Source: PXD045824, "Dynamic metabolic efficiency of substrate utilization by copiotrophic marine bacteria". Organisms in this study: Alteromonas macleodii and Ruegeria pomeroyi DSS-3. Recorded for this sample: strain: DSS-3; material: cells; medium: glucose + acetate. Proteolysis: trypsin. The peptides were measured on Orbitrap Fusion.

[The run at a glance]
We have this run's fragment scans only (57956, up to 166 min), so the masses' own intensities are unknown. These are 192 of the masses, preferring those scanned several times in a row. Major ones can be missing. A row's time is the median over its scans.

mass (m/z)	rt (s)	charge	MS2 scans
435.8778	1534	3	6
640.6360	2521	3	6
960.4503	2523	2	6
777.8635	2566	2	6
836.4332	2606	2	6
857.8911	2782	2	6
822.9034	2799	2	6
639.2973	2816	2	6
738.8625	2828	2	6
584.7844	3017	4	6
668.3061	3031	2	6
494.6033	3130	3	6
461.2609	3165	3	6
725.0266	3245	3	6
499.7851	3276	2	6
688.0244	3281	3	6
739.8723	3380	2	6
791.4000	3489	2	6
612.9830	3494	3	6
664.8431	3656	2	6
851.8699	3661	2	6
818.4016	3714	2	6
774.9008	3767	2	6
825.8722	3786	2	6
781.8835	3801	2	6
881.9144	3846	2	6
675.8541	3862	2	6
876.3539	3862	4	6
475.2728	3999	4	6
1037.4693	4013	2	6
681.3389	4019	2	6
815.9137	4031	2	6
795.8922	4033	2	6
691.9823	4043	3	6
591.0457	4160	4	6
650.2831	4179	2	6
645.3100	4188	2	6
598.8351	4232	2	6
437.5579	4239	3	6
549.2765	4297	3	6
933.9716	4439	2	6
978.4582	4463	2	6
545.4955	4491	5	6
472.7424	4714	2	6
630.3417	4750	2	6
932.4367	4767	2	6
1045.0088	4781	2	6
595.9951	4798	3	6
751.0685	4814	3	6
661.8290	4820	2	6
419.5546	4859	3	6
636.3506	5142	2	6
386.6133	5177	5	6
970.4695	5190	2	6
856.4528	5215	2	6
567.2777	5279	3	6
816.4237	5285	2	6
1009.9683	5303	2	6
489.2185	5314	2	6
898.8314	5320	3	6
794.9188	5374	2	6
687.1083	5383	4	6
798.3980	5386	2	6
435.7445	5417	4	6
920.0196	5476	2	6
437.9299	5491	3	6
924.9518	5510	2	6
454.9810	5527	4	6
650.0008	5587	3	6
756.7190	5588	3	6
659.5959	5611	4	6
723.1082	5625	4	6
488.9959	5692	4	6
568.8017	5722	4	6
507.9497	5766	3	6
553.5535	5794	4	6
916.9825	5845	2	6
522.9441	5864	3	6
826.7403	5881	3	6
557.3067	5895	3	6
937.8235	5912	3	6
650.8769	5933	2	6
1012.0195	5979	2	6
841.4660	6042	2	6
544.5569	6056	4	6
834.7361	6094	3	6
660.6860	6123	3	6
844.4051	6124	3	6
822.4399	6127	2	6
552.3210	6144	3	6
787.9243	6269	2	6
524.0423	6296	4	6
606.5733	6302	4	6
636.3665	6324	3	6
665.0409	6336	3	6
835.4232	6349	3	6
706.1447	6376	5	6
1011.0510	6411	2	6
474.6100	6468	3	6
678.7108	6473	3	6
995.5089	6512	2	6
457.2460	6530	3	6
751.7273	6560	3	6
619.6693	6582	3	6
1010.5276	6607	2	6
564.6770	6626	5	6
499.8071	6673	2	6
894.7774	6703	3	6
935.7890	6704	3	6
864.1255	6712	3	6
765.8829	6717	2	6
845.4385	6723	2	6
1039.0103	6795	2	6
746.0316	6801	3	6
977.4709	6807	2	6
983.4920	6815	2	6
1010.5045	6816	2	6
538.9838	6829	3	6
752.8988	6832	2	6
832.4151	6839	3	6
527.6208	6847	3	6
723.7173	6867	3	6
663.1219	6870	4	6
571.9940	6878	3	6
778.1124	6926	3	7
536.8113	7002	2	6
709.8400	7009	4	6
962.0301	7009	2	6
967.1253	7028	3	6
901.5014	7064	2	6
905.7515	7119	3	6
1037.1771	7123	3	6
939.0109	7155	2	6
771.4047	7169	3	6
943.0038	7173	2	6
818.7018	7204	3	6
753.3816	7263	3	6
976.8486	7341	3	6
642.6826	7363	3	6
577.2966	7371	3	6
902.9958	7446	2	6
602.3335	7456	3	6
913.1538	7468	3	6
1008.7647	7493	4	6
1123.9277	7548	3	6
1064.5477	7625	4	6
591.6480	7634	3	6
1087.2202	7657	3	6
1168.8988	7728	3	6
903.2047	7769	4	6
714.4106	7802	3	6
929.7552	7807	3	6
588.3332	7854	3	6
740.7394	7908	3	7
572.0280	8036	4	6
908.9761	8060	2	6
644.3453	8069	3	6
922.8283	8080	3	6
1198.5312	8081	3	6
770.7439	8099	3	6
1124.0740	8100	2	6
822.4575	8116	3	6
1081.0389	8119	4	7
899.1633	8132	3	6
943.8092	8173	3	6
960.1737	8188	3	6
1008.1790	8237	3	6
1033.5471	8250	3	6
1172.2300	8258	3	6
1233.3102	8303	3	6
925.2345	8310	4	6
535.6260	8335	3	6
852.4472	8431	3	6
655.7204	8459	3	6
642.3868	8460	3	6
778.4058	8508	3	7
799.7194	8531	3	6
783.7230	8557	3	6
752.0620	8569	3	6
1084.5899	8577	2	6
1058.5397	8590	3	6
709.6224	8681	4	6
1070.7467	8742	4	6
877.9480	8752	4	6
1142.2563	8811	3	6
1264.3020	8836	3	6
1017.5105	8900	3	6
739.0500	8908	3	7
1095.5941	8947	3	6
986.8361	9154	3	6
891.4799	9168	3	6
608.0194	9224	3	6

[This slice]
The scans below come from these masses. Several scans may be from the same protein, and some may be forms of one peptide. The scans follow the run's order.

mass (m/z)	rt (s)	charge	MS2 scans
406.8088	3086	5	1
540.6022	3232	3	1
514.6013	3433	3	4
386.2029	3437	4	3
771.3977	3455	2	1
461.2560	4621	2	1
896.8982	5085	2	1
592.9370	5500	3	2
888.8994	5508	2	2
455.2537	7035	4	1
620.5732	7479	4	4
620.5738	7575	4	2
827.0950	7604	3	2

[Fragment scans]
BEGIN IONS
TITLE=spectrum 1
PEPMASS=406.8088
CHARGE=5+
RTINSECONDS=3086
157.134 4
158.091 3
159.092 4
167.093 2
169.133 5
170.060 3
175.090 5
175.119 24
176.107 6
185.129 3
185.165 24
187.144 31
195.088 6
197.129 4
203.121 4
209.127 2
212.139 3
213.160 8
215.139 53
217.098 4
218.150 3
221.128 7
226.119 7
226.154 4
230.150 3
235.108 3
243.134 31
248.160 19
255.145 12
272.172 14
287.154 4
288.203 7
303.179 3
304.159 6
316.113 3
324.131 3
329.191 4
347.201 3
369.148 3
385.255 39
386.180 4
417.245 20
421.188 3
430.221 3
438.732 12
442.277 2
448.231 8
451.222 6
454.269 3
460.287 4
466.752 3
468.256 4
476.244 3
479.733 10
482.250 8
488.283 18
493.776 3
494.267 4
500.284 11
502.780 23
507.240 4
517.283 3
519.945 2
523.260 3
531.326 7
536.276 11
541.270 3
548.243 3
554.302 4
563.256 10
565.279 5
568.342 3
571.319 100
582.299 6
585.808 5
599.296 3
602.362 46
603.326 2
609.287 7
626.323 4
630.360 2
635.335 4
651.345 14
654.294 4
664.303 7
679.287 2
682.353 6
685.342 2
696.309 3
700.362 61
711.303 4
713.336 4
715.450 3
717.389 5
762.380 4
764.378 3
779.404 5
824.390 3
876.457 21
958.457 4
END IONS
Peaks accounted for:
217.098,y4-NH3^2
230.150,y2-H2O
248.160,y2
451.222,y8^2
479.733,y9^2
507.240,y5
536.276,y10^2
585.808,y11^2
635.335,y6
764.378,y7
958.457,y9
Rank 1: FNDRPVMVIGHEKGSDTK - highly likely
Protein: Acetyl-coenzyme A carboxylase carboxyl transferase subunit alpha (accA, Q5LME7)
Probable co-eluting peptide: TIKPQYALER (3+), giving y1 175.119, b2 215.139, y2 304.159, y3 417.245, y4 488.283, b5 568.342, y5 651.345, y6 779.404, y7 876.457

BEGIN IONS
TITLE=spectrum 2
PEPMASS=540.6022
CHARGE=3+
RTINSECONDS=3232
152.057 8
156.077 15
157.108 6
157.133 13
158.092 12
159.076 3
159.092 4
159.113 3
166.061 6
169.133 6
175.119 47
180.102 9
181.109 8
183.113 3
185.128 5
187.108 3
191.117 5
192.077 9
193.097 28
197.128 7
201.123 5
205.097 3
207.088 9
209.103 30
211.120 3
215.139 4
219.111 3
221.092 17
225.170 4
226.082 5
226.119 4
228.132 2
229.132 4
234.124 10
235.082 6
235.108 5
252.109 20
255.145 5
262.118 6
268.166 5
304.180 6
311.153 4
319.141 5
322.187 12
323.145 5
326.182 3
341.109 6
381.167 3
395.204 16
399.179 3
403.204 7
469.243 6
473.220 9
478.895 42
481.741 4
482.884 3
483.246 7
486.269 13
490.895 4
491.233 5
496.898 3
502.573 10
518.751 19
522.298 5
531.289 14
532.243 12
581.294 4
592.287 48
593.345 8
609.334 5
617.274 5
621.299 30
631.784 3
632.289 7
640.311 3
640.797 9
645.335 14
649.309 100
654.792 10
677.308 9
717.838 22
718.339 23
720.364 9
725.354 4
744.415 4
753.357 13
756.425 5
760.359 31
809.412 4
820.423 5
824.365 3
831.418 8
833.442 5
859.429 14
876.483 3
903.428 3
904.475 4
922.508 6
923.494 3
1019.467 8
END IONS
Peaks accounted for:
157.108,y1-H2O
157.133,a2
158.092,y1-NH3
175.119,y1
181.109,int. AH-CO
185.128,b2
193.097,int. GY-CO
205.097,int. FG
209.103,int. AH
221.092,int. GY
234.124,int. NF-CO
252.109,int. HN
262.118,int. NF
304.180,b3-H2O
311.153,y5^2
319.141,int. NFG
322.187,b3
323.145,int. AHN
395.204,y3
399.179,int. HNF
478.895,y12^3
502.573,y13^3
518.751,y9^2
592.287,y10^2
621.299,y5
640.797,y11-NH3^2
649.309,y11^2
717.838,y12^2
718.339,y12^2+i
753.357,y13^2
831.418,y7-NH3
1019.467,y9-NH3
Rank 1: IAHNFGMARPEGYR at M+1 - almost certain
Protein: Acetyl-coenzyme A carboxylase carboxyl transferase subunit alpha (accA, Q5LME7)

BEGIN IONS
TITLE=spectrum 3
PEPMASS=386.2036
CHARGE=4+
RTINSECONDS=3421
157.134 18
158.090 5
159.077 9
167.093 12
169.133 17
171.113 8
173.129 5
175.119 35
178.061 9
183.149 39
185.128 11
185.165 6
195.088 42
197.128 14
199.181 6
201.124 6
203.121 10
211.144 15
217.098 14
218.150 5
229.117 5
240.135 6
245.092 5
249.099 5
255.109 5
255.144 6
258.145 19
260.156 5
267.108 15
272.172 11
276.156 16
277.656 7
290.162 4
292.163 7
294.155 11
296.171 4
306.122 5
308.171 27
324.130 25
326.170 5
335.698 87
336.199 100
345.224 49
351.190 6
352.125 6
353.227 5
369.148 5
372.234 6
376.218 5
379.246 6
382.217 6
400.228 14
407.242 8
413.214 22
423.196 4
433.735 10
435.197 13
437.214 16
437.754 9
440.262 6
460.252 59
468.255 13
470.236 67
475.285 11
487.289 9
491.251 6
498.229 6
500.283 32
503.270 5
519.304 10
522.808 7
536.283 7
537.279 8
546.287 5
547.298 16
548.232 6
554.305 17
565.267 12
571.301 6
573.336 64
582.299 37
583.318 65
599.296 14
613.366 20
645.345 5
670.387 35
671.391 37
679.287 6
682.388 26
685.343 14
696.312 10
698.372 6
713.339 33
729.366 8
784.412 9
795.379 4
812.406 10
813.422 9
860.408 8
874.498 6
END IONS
Compared with scan 1, the neutral mass is about 488.22 Da lighter. Shifted by that mass, divided by the ion's charge: scan 1's y7 to 276.156 (y2 here), y9 to 470.236 (y4 here), y10^2 to 292.163 (y5^2 here).
Peaks accounted for:
245.092,b2-NH3
258.145,y2-H2O
276.156,y2
292.163,y5^2
413.214,y3
470.236,y4
583.318,y5
682.388,y6
729.366,b6
813.422,y7
860.408,b7
Rank 1: FNDRPVMVIGHEK - almost certain
Protein: Acetyl-coenzyme A carboxylase carboxyl transferase subunit alpha (accA, Q5LME7)
Probable co-eluting peptide: VPLDGLR (2+), giving y1 175.119, b2 197.128, y3 345.224, y4 460.252, y5 573.336, y6 670.387

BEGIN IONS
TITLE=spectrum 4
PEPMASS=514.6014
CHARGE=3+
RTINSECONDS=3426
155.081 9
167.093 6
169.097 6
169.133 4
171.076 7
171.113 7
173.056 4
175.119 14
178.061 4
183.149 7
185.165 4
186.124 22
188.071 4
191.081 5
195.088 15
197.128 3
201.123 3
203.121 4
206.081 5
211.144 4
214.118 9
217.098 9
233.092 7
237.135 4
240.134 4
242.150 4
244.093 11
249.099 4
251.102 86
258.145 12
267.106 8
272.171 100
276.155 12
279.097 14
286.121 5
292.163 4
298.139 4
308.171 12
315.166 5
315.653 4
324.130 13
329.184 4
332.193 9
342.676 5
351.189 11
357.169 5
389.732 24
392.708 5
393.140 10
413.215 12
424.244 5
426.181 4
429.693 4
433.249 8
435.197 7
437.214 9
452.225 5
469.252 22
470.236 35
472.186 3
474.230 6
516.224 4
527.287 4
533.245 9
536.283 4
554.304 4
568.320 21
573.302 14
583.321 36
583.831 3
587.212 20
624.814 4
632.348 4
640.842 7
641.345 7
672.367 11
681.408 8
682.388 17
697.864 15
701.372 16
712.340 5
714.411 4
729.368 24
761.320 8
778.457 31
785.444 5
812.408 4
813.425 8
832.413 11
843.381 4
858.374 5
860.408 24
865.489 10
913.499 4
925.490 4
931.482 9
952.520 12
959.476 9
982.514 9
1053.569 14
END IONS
The same neutral mass as scan 3, in a different charge state and at about the same time. The peaks in common include scan 3's b7, y2, y3, y4, y5, y5^2, y6 and y7.
Peaks accounted for:
258.145,y2-H2O
276.155,y2
292.163,y5^2
308.171,int. IGH
315.653,b5^2
324.130,int. GHE
413.215,y3
437.214,int. IGHE
452.225,y4-H2O
470.236,y4
516.224,b4-NH3
533.245,b4
583.321,y5
624.814,b11-H2O^2
640.842,y11^2
641.345,y11^2+i
682.388,y6
697.864,y12^2
701.372,a6
712.340,b6-NH3
729.368,b6
813.425,y7
832.413,a7
843.381,b7-NH3
860.408,b7
931.482,a8
959.476,b8
Rank 1: FNDRPVMVIGHEK - almost certain
Protein: Acetyl-coenzyme A carboxylase carboxyl transferase subunit alpha (accA, Q5LME7)
Probable co-eluting peptide: DYNVTSSPIVHNAK (3+), giving b2 279.097, y3 332.193, b3 393.140, y4 469.252, y5 568.320, y6 681.408, y7 778.457, y8 865.489, y9 952.520, y10 1053.569

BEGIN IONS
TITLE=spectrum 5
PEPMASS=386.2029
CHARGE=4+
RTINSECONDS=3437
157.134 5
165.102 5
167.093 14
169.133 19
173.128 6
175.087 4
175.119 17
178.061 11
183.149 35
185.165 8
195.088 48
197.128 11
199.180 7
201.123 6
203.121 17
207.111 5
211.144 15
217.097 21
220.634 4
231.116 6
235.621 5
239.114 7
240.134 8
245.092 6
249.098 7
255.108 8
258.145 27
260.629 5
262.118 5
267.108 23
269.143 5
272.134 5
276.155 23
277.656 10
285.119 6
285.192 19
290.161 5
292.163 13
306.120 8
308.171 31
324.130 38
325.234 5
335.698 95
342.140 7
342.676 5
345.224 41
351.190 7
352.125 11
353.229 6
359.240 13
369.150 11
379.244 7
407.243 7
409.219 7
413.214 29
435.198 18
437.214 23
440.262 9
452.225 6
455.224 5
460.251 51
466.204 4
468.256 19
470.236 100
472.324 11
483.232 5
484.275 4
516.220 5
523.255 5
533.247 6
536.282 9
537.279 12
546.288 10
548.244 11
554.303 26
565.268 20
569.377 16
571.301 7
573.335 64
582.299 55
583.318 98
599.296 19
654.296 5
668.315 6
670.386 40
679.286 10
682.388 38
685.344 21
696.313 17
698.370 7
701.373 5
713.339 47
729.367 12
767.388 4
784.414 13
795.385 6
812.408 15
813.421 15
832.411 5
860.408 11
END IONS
The same neutral mass as scan 4, at another charge and at about the same time. The peaks in common include that scan's b7, y2, y3, y4, y5, y5^2, y6 and y7.
Peaks accounted for:
207.111,y3^2
235.621,y4^2
245.092,b2-NH3
258.145,y2-H2O
262.118,b2
276.155,y2
292.163,y5^2
306.120,int. GHE-H2O
308.171,int. IGH
324.130,int. GHE
353.229,int. RPV
407.243,int. VIGH
413.214,y3
437.214,int. IGHE
452.225,y4-H2O
468.256,int. DRPV
470.236,y4
483.232,int. NDRP
516.220,b4-NH3
533.247,b4
583.318,y5
682.388,y6
701.373,a6
729.367,b6
813.421,y7
832.411,a7
860.408,b7
Rank 1: FNDRPVMVIGHEK - almost certain
Protein: Acetyl-coenzyme A carboxylase carboxyl transferase subunit alpha (accA, Q5LME7)
Probable co-eluting peptide: VPLDGLR (2+), giving y1 175.119, b2 197.128, y3 345.224, y4 460.251, y5 573.335, y6 670.386

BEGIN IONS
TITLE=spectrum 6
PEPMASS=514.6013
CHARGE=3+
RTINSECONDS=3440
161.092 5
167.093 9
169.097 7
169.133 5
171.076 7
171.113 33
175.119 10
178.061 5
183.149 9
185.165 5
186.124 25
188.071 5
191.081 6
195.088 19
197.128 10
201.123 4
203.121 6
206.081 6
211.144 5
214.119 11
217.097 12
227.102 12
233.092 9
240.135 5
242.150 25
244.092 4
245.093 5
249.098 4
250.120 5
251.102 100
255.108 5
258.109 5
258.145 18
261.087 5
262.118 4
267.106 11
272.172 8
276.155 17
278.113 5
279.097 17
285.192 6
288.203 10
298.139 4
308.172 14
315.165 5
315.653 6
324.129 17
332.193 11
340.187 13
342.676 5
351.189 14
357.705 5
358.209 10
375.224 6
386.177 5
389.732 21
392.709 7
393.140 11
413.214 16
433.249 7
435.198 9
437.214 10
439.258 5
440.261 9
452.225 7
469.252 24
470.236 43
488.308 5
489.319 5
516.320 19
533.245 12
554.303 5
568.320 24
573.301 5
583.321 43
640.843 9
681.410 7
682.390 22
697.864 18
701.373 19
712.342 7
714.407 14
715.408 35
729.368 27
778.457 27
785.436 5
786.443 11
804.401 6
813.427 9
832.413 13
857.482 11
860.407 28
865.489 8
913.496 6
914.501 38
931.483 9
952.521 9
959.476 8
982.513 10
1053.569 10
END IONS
Same precursor as scan 4 and at about the same time. The peaks in common include that scan's y2, y3, y4, y5, y6, y7, y11^2 and y12^2.
Peaks accounted for:
245.093,b2-NH3
258.145,y2-H2O
262.118,b2
276.155,y2
308.172,int. IGH
315.653,b5^2
324.129,int. GHE
386.177,int. NDR
413.214,y3
437.214,int. IGHE
452.225,y4-H2O
470.236,y4
533.245,b4
583.321,y5
640.843,y11^2
682.390,y6
697.864,y12^2
701.373,a6
712.342,b6-NH3
729.368,b6
813.427,y7
832.413,a7
860.407,b7
931.483,a8
959.476,b8
Rank 1: FNDRPVMVIGHEK - almost certain
Protein: Acetyl-coenzyme A carboxylase carboxyl transferase subunit alpha (accA, Q5LME7)
Probable co-eluting peptide: DYNVTSSPIVHNAK (3+), giving b2 279.097, y3 332.193, b3 393.140, y4 469.252, y5 568.320, y7 778.457, y8 865.489, y9 952.521, y10 1053.569

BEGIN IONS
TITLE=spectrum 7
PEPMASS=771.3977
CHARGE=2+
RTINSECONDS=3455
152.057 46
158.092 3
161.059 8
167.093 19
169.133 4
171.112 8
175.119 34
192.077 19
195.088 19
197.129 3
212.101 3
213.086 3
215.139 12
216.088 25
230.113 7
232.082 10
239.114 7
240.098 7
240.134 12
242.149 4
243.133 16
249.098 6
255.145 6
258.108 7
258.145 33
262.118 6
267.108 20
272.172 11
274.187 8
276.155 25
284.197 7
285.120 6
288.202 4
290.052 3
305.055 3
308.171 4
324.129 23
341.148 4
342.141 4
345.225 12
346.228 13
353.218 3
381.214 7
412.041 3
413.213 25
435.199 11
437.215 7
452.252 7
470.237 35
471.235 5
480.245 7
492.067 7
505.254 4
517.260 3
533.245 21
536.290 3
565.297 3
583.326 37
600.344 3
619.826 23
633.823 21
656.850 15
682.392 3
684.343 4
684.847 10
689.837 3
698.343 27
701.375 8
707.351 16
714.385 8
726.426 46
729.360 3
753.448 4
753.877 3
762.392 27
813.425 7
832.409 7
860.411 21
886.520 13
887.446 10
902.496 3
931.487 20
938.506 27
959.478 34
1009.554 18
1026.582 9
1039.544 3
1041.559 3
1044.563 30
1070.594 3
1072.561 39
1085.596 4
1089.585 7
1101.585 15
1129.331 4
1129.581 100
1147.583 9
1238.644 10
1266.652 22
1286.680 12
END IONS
Same neutral mass as scan 6, in a different charge state and at about the same time. Shared peaks include that scan's b7, b8, y2, y3, y4, y5, y6 and y7.
Peaks accounted for:
258.145,y2-H2O
262.118,b2
276.155,y2
308.171,int. IGH
324.129,int. GHE
413.213,y3
437.215,int. IGHE
470.237,y4
471.235,b8-H2O^2
480.245,b8^2
505.254,a4
533.245,b4
565.297,b10^2
583.326,y5
633.823,b11^2
682.392,y6
689.837,b12-NH3^2
698.343,b12^2
701.375,a6
729.360,b6
762.392,precursor-H2O^2
813.425,y7
832.409,a7
860.411,b7
931.487,a8
959.478,b8
1009.554,y9
1044.563,a9
1072.561,b9
1101.585,a10
1129.581,b10
1238.644,a11
1266.652,b11
Rank 1: FNDRPVMVIGHEK - almost certain
Protein: Acetyl-coenzyme A carboxylase carboxyl transferase subunit alpha (accA, Q5LME7)

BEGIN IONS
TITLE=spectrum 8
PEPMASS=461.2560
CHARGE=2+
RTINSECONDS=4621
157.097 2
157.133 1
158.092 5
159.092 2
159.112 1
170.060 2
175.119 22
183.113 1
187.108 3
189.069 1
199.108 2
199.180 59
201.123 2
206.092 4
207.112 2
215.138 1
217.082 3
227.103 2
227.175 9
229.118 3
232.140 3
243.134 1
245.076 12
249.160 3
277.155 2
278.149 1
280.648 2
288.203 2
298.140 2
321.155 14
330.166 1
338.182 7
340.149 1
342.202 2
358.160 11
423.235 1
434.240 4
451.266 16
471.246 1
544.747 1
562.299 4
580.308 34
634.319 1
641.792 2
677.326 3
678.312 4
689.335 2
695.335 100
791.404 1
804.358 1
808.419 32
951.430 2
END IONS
Peaks accounted for:
158.092,y1-NH3
175.119,y1
199.180,a2
201.123,int. LD-CO
215.138,int. EL-CO
217.082,int. DE-CO
227.175,b2
229.118,int. LD
243.134,int. EL
245.076,int. DE
249.160,int. LY-CO
277.155,int. LY
321.155,y2-NH3
338.182,y2
340.149,int. LDE-H2O
342.202,b3
358.160,int. LDE
434.240,y3-NH3
451.266,y3
471.246,b4
562.299,y4-H2O
580.308,y4
677.326,y5-H2O
678.312,y5-NH3
695.335,y5
808.419,y6
Rank 1: LLDELYR - almost certain
Protein: Acetyl-coenzyme A carboxylase carboxyl transferase subunit alpha (accA, Q5LME7)

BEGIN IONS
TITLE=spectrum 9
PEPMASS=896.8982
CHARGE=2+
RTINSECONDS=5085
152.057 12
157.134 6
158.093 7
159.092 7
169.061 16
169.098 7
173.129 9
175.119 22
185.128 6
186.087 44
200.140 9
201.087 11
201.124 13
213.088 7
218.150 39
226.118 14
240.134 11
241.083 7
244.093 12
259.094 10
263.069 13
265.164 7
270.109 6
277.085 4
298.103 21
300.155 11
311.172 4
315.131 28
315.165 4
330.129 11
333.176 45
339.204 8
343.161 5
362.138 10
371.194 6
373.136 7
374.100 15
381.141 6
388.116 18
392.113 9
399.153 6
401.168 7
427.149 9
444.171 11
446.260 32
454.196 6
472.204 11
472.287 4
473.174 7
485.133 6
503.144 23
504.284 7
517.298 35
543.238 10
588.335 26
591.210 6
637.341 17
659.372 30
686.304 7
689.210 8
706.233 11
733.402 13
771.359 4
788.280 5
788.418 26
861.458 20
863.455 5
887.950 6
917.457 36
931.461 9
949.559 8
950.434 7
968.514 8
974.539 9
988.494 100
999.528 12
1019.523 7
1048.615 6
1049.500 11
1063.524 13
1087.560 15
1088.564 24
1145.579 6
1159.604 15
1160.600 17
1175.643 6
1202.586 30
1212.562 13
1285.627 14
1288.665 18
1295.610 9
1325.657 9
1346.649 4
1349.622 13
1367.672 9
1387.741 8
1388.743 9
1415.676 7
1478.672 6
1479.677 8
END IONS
Peaks accounted for:
157.134,int. AL-CO
158.093,a2
169.061,b2-NH3
185.128,int. AL
186.087,b2
200.140,y2-H2O
201.087,int. AE
201.124,y2-NH3
218.150,y2
241.083,int. EE-H2O
244.093,int. NE
259.094,int. EE
263.069,int. M(ox)D
277.085,int. EM(ox)
298.103,b3-NH3
300.155,int. VAE
315.131,b3
315.165,y3-H2O
330.129,int. AEE
333.176,y3
343.161,int. EAAA
362.138,int. M(ox)DV
371.194,int. AALD
373.136,int. NEE
374.100,int. EM(ox)D-H2O
392.113,int. EM(ox)D
401.168,int. AEEA
427.149,b4-NH3
444.171,b4
446.260,y4
517.298,y5
588.335,y6
591.210,b5
659.372,y7
689.210,b6-NH3
706.233,b6
788.280,b7-NH3
788.418,y8
917.457,y9
988.494,y10
1087.560,y11
1202.586,y12
1285.627,y13-CH4SO
1349.622,y13
1478.672,y14
1479.677,y14+i
Rank 1: ANEEM(ox)DVAEEAAALDAK - almost certain
Protein: Acetyl-coenzyme A carboxylase carboxyl transferase subunit alpha (accA, Q5LME7)

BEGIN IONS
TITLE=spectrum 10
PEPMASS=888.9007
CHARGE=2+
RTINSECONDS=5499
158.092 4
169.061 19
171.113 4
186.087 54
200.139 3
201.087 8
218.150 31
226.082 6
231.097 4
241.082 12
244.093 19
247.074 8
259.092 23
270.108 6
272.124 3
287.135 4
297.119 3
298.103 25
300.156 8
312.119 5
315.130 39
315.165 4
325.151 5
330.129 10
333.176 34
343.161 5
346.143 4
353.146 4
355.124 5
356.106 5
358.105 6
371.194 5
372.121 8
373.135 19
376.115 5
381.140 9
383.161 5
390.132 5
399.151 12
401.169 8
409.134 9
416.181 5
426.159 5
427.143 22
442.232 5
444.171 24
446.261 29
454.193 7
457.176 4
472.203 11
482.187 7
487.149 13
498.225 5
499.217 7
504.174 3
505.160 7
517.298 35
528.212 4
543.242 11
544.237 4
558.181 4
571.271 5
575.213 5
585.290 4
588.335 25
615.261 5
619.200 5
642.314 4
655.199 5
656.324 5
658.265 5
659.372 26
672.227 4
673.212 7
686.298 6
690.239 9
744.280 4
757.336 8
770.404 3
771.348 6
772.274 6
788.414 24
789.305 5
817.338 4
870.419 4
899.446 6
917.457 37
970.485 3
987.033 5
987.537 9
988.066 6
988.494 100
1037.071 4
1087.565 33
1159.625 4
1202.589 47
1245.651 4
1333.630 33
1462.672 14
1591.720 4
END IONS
Against scan 9, the neutral mass is about 15.99 Da lighter. The peaks in common include that scan's y5, y6, y7, y8, y9, y10, y11 and y12. Shifted by that mass: that scan's b5 to 575.213, b6 to 690.239, y13 to 1333.630, y14 to 1462.672.
Peaks accounted for:
158.092,a2
169.061,b2-NH3
171.113,int. VA
186.087,b2
200.139,y2-H2O
201.087,int. AE
218.150,y2
226.082,int. NE-H2O
231.097,int. EE-CO
241.082,int. EE-H2O
244.093,int. NE
247.074,int. MD
259.092,int. EE
272.124,int. EAA
287.135,a3
297.119,b3-H2O
298.103,b3-NH3
300.156,int. VAE
312.119,int. AEE-H2O
315.130,b3
315.165,y3-H2O
330.129,int. AEE
333.176,y3
343.161,int. EAAA
346.143,int. MDV
355.124,int. NEE-H2O
358.105,int. EMD-H2O
371.194,int. AALD
372.121,int. EEM-H2O
373.135,int. NEE
376.115,int. EMD
390.132,int. EEM
401.169,int. AEEA
416.181,a4
426.159,b4-H2O
427.143,b4-NH3
444.171,b4
446.261,y4
504.174,int. NEEM
505.160,int. EEMD
517.298,y5
558.181,b5-NH3
575.213,b5
588.335,y6
659.372,y7
672.227,b6-H2O
673.212,b6-NH3
690.239,b6
770.404,y8-H2O
788.414,y8
789.305,b7
899.446,y9-H2O
917.457,y9
970.485,y10-H2O
988.494,y10
1087.565,y11
1202.589,y12
1333.630,y13
1462.672,y14
1591.720,y15
Rank 1: ANEEMDVAEEAAALDAK - almost certain
Protein: Acetyl-coenzyme A carboxylase carboxyl transferase subunit alpha (accA, Q5LME7)

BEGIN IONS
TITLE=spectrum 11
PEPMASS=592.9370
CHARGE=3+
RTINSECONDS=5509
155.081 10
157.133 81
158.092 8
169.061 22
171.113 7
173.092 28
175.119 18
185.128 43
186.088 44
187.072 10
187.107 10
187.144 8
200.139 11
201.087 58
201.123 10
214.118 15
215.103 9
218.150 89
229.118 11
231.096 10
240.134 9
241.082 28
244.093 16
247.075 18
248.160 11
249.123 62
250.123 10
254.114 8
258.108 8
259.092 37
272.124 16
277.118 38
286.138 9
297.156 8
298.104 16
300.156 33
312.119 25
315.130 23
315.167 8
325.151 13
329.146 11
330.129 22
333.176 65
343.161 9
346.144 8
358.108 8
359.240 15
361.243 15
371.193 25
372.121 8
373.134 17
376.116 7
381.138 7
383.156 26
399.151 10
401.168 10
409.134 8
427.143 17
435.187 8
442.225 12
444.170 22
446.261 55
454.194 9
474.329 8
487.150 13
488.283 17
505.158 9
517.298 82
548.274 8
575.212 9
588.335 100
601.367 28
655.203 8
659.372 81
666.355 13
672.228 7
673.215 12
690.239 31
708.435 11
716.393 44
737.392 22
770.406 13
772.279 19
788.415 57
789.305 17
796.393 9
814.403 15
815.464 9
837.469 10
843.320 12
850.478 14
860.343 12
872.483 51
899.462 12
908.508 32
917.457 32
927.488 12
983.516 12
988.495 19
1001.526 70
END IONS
The same neutral mass as scan 10, in a different charge state and at about the same time. The peaks in common include scan 10's y3, y4, y5, y6, y7, y8, y9 and y10.
Peaks accounted for:
157.133,int. AL-CO
158.092,a2
169.061,b2-NH3
171.113,int. VA
173.092,int. AE-CO
185.128,int. AL
186.088,b2
187.072,int. DA
187.107,int. DV-CO
200.139,y2-H2O
201.087,int. AE
201.123,y2-NH3
214.118,int. AAA
215.103,int. DV
218.150,y2
229.118,int. LD
231.096,int. EE-CO
241.082,int. EE-H2O
244.093,int. NE
247.075,int. MD
254.114,int. EAA-H2O
259.092,int. EE
272.124,int. EAA
286.138,int. DVA
298.104,b3-NH3
300.156,int. VAE
312.119,int. AEE-H2O
315.130,b3
315.167,y3-H2O
330.129,int. AEE
333.176,y3
343.161,int. EAAA
346.144,int. MDV
358.108,int. EMD-H2O
371.193,int. AALD
373.134,int. NEE
376.116,int. EMD
401.168,int. AEEA
427.143,b4-NH3
444.170,b4
446.261,y4
505.158,int. EEMD
517.298,y5
575.212,b5
588.335,y6
659.372,y7
672.228,b6-H2O
673.215,b6-NH3
690.239,b6
770.406,y8-H2O
772.279,b7-NH3
788.415,y8
789.305,b7
843.320,b8-NH3
860.343,b8
917.457,y9
988.495,y10
Rank 1: ANEEMDVAEEAAALDAK - almost certain
Protein: Acetyl-coenzyme A carboxylase carboxyl transferase subunit alpha (accA, Q5LME7)
Probable co-eluting peptide: FEAEAYILTK (2+), giving y2 248.160, b2 277.118, y3 361.243, y4 474.329, y7 837.469, y8 908.508

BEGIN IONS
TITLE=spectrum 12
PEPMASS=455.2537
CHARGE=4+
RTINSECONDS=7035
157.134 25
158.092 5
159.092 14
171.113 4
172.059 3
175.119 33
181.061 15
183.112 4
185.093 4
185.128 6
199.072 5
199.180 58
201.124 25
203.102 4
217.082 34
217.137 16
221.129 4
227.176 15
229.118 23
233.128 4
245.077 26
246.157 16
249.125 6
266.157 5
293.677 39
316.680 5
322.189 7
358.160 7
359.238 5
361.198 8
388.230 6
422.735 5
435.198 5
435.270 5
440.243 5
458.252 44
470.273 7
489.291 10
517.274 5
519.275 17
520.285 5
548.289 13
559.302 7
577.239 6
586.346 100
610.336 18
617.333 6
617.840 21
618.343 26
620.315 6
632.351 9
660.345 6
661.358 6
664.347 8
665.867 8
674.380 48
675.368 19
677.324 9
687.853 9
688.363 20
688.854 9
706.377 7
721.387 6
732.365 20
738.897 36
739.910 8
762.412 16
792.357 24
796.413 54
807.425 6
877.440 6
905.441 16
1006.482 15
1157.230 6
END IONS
Peaks accounted for:
159.092,W immonium
199.180,a2
201.124,int. LD-CO
217.082,int. DE-CO
227.176,b2
229.118,int. LD
245.077,int. DE
293.677,y4^2
358.160,int. LDE
435.198,int. YRD
440.243,int. PWR
458.252,y7^2
489.291,y3
586.346,y4
617.840,y9^2
618.343,y9^2+i
665.867,y10-NH3^2
674.380,y10^2
738.897,y11^2
796.413,y12^2
Rank 1: LLDELYRDLTPWRK - almost certain
Protein: Acetyl-coenzyme A carboxylase carboxyl transferase subunit alpha (accA, Q5LME7)

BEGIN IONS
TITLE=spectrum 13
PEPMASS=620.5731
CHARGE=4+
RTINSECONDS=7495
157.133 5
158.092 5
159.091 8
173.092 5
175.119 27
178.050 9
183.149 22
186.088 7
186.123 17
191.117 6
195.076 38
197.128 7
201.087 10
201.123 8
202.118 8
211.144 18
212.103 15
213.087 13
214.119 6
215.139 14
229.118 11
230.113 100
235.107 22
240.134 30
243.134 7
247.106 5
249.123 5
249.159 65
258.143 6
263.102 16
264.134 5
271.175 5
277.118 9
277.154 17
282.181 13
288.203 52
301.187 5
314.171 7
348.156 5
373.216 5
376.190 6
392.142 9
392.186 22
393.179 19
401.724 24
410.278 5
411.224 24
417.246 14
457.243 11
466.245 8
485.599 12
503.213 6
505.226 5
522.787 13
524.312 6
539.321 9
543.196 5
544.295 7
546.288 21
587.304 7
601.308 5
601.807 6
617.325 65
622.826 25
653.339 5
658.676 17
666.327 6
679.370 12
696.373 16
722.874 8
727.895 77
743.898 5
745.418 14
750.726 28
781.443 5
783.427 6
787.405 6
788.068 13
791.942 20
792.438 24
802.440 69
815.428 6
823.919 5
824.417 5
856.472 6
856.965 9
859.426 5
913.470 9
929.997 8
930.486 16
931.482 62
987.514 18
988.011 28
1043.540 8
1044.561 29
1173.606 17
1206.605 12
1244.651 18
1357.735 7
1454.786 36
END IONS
Peaks accounted for:
158.092,y1-NH3
173.092,int. AE-CO
175.119,y1
183.149,int. PL-CO
186.123,int. GK
201.087,int. AE
201.123,int. LD-CO
202.118,a2
211.144,int. PL
212.103,b2-H2O
213.087,b2-NH3
215.139,int. EI-CO
229.118,int. LD
230.113,b2
235.107,int. DF-CO
240.134,int. EK-H2O
243.134,int. EI
249.123,int. FE-CO
249.159,int. YL-CO
258.143,int. EK
263.102,int. DF
271.175,y2-NH3
277.118,int. FE
277.154,int. YL
282.181,int. PLA
288.203,y2
314.171,int. LAE
373.216,y6^2
392.142,int. DFE
393.179,b3
401.724,y7^2
410.278,int. KPLA
411.224,int. PLAE
417.246,y3
457.243,y8-H2O^2
466.245,y8^2
485.599,y13^3
505.226,int. LDFE
522.787,y9^2
546.288,y4
587.304,y10^2
617.325,y5
622.826,y11^2
658.676,y17^3
679.370,y12^2
696.373,y18^3
727.895,y13^2
745.418,y6
750.726,y19^3
783.427,y14-NH3^2
791.942,y14^2
792.438,y14^2+i
802.440,y7
856.472,y15^2
859.426,b15-NH3^2
913.470,y8-H2O
929.997,y16^2
931.482,y8
987.514,y17^2
988.011,y17^2+i
1044.561,y9
1173.606,y10
1244.651,y11
1357.735,y12
1454.786,y13
Rank 1: TQYLDFEKPLAEIEGKAEELR - almost certain
Protein: Acetyl-coenzyme A carboxylase carboxyl transferase subunit alpha (accA, Q5LME7)

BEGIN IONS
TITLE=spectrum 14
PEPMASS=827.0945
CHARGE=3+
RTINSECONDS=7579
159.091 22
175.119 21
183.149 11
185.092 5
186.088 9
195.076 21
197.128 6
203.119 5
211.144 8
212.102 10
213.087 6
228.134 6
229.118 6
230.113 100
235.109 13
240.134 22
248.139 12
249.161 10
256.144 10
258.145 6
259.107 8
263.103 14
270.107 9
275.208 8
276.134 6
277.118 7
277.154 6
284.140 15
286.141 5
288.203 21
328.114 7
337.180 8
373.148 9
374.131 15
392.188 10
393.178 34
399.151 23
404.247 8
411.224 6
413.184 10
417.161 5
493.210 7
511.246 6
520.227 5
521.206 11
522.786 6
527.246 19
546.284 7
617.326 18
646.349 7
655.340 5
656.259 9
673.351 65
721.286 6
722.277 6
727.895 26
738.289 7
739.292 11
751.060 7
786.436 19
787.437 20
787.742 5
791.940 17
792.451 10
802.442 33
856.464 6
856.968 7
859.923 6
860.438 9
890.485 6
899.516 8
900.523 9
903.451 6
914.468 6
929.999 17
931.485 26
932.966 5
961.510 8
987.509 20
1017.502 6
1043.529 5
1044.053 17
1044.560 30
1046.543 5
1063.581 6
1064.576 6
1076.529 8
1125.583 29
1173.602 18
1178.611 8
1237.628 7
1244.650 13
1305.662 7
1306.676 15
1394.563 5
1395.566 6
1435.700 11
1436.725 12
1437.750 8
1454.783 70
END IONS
Same neutral mass as scan 13, in a different charge state. Shared peaks include scan 13's y10, y11, y13, y13^2, y14^2, y15^2, y16^2 and y17^2.
Peaks accounted for:
175.119,y1
183.149,int. PL-CO
211.144,int. PL
212.102,b2-H2O
213.087,b2-NH3
229.118,int. LD
230.113,b2
235.109,int. DF-CO
240.134,int. EK-H2O
249.161,int. YL-CO
258.145,int. EK
259.107,int. FE-H2O
263.103,int. DF
277.118,int. FE
277.154,int. YL
288.203,y2
393.178,b3
411.224,int. PLAE
522.786,y9^2
546.284,y4
617.326,y5
727.895,y13^2
791.940,y14^2
802.442,y7
856.464,y15^2
856.968,y15^2+i
914.468,y8-NH3
929.999,y16^2
931.485,y8
987.509,y17^2
1044.053,y18^2
1044.560,y9
1125.583,y19^2
1173.602,y10
1244.650,y11
1306.676,b11
1435.700,b12
1437.750,y13-NH3
1454.783,y13
Rank 1: TQYLDFEKPLAEIEGKAEELR - almost certain
Protein: Acetyl-coenzyme A carboxylase carboxyl transferase subunit alpha (accA, Q5LME7)

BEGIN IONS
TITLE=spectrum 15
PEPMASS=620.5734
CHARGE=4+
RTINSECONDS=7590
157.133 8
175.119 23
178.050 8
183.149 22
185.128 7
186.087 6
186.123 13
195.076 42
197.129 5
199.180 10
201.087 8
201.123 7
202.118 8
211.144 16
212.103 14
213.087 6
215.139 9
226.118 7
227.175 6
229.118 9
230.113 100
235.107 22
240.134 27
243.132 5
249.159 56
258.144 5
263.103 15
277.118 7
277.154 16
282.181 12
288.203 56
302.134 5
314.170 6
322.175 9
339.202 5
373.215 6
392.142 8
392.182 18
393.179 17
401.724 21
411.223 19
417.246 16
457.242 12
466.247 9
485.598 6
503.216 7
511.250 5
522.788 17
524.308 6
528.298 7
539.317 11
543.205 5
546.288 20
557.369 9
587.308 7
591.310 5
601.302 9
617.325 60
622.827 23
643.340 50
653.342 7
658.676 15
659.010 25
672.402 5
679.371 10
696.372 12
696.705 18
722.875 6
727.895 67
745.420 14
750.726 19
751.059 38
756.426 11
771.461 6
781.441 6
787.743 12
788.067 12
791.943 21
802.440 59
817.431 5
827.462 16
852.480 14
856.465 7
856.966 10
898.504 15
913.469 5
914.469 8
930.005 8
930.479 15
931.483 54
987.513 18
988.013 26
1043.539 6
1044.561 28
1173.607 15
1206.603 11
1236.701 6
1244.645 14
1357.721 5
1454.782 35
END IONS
The same precursor as scan 13, but 2 min later. Recurring here: scan 13's y13^3, y14^2, y15^2, y16^2, y17^2, y17^3, y18^3 and y19^3.
Peaks accounted for:
157.133,int. LA-CO
175.119,y1
183.149,int. PL-CO
185.128,int. LA
186.123,int. GK
201.087,int. AE
201.123,int. LD-CO
202.118,a2
211.144,int. PL
212.103,b2-H2O
213.087,b2-NH3
215.139,int. EI-CO
229.118,int. LD
230.113,b2
235.107,int. DF-CO
240.134,int. EK-H2O
243.132,int. EI
249.159,int. YL-CO
258.144,int. EK
263.103,int. DF
277.118,int. FE
277.154,int. YL
282.181,int. PLA
288.203,y2
314.170,int. LAE
373.215,y6^2
392.142,int. DFE
392.182,int. YLD
393.179,b3
401.724,y7^2
411.223,int. PLAE
417.246,y3
457.242,y8-H2O^2
466.247,y8^2
485.598,y13^3
522.788,y9^2
524.308,int. PLAEI
528.298,y14^3
546.288,y4
587.308,y10^2
617.325,y5
622.827,y11^2
658.676,y17^3
659.010,y17^3+i
679.371,y12^2
696.372,y18^3
696.705,y18^3+i
727.895,y13^2
745.420,y6
750.726,y19^3
751.059,y19^3+i
791.943,y14^2
802.440,y7
856.465,y15^2
856.966,y15^2+i
913.469,y8-H2O
930.005,y16^2
931.483,y8
987.513,y17^2
988.013,y17^2+i
1044.561,y9
1173.607,y10
1244.645,y11
1357.721,y12
1454.782,y13
Rank 1: TQYLDFEKPLAEIEGKAEELR - almost certain
Protein: Acetyl-coenzyme A carboxylase carboxyl transferase subunit alpha (accA, Q5LME7)

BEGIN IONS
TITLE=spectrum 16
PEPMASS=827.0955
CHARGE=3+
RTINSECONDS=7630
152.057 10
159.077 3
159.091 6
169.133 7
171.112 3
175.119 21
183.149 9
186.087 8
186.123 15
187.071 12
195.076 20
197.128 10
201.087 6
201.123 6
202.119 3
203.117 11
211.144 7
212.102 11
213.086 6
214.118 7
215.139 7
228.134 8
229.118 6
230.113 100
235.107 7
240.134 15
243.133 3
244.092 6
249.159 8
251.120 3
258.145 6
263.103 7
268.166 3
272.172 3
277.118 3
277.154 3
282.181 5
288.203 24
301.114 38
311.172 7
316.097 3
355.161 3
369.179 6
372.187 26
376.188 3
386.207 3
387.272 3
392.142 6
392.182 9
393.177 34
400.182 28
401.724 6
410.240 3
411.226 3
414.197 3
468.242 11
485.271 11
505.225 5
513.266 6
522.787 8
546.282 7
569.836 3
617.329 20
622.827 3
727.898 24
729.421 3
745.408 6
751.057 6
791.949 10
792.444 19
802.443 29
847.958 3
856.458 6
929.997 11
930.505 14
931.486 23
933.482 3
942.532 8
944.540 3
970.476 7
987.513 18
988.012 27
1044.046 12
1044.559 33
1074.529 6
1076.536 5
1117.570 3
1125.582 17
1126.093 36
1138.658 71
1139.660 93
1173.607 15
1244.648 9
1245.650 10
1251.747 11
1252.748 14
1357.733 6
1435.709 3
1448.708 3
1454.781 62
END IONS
The same neutral mass as scan 15, at another charge. Shared peaks include that scan's y11^2, y12, y13, y13^2, y14^2, y15^2, y16^2 and y17^2.
Peaks accounted for:
175.119,y1
183.149,int. PL-CO
186.123,int. GK
201.087,int. AE
201.123,int. LD-CO
202.119,a2
211.144,int. PL
212.102,b2-H2O
213.086,b2-NH3
215.139,int. EI-CO
229.118,int. LD
230.113,b2
235.107,int. DF-CO
240.134,int. EK-H2O
243.133,int. EI
249.159,int. YL-CO
258.145,int. EK
263.103,int. DF
277.118,int. FE
277.154,int. YL
282.181,int. PLA
288.203,y2
376.188,int. LDF
392.142,int. DFE
392.182,int. YLD
393.177,b3
401.724,y7^2
411.226,int. PLAE
505.225,int. LDFE
522.787,y9^2
546.282,y4
617.329,y5
622.827,y11^2
727.898,y13^2
791.949,y14^2
792.444,y14^2+i
802.443,y7
847.958,y15-NH3^2
856.458,y15^2
929.997,y16^2
930.505,y16^2+i
931.486,y8
987.513,y17^2
988.012,y17^2+i
1044.046,y18^2
1044.559,y9
1125.582,y19^2
1126.093,y19^2+i
1173.607,y10
1244.648,y11
1245.650,y11+i
1357.733,y12
1435.709,b12
1454.781,y13
Rank 1: TQYLDFEKPLAEIEGKAEELR - almost certain
Protein: Acetyl-coenzyme A carboxylase carboxyl transferase subunit alpha (accA, Q5LME7)
Probable co-eluting peptide: GENVLPVNVLNDLVR (2+), giving b2 187.071, b3 301.114, y3 387.272, b4 400.182, b5 513.266, y6 729.421, y8 942.532, y10 1138.658, y11 1251.747

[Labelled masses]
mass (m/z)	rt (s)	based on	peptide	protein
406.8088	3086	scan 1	FNDRPVMVIGHEKGSDTK	accA
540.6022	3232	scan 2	IAHNFGMARPEGYR at M+1	accA
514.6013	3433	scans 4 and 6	FNDRPVMVIGHEK	accA
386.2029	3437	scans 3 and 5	FNDRPVMVIGHEK	accA
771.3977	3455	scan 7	FNDRPVMVIGHEK	accA
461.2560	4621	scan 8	LLDELYR	accA
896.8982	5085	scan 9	ANEEM(ox)DVAEEAAALDAK	accA
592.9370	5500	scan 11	ANEEMDVAEEAAALDAK	accA
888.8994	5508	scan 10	ANEEMDVAEEAAALDAK	accA
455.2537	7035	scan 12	LLDELYRDLTPWRK	accA
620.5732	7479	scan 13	TQYLDFEKPLAEIEGKAEELR	accA
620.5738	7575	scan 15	TQYLDFEKPLAEIEGKAEELR	accA
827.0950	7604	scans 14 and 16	TQYLDFEKPLAEIEGKAEELR	accA

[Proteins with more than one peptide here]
- Scans 1, 2, 3, 4, 5, 6, 7, 8, 9, 10, 11, 12, 13, 14, 15 and 16: 7 peptides of Acetyl-coenzyme A carboxylase carboxyl transferase subunit alpha (accA, Q5LME7). These scans cover residues 2-22, 27-43, 47-60, 105-122 and 125-138 of its 320 residues.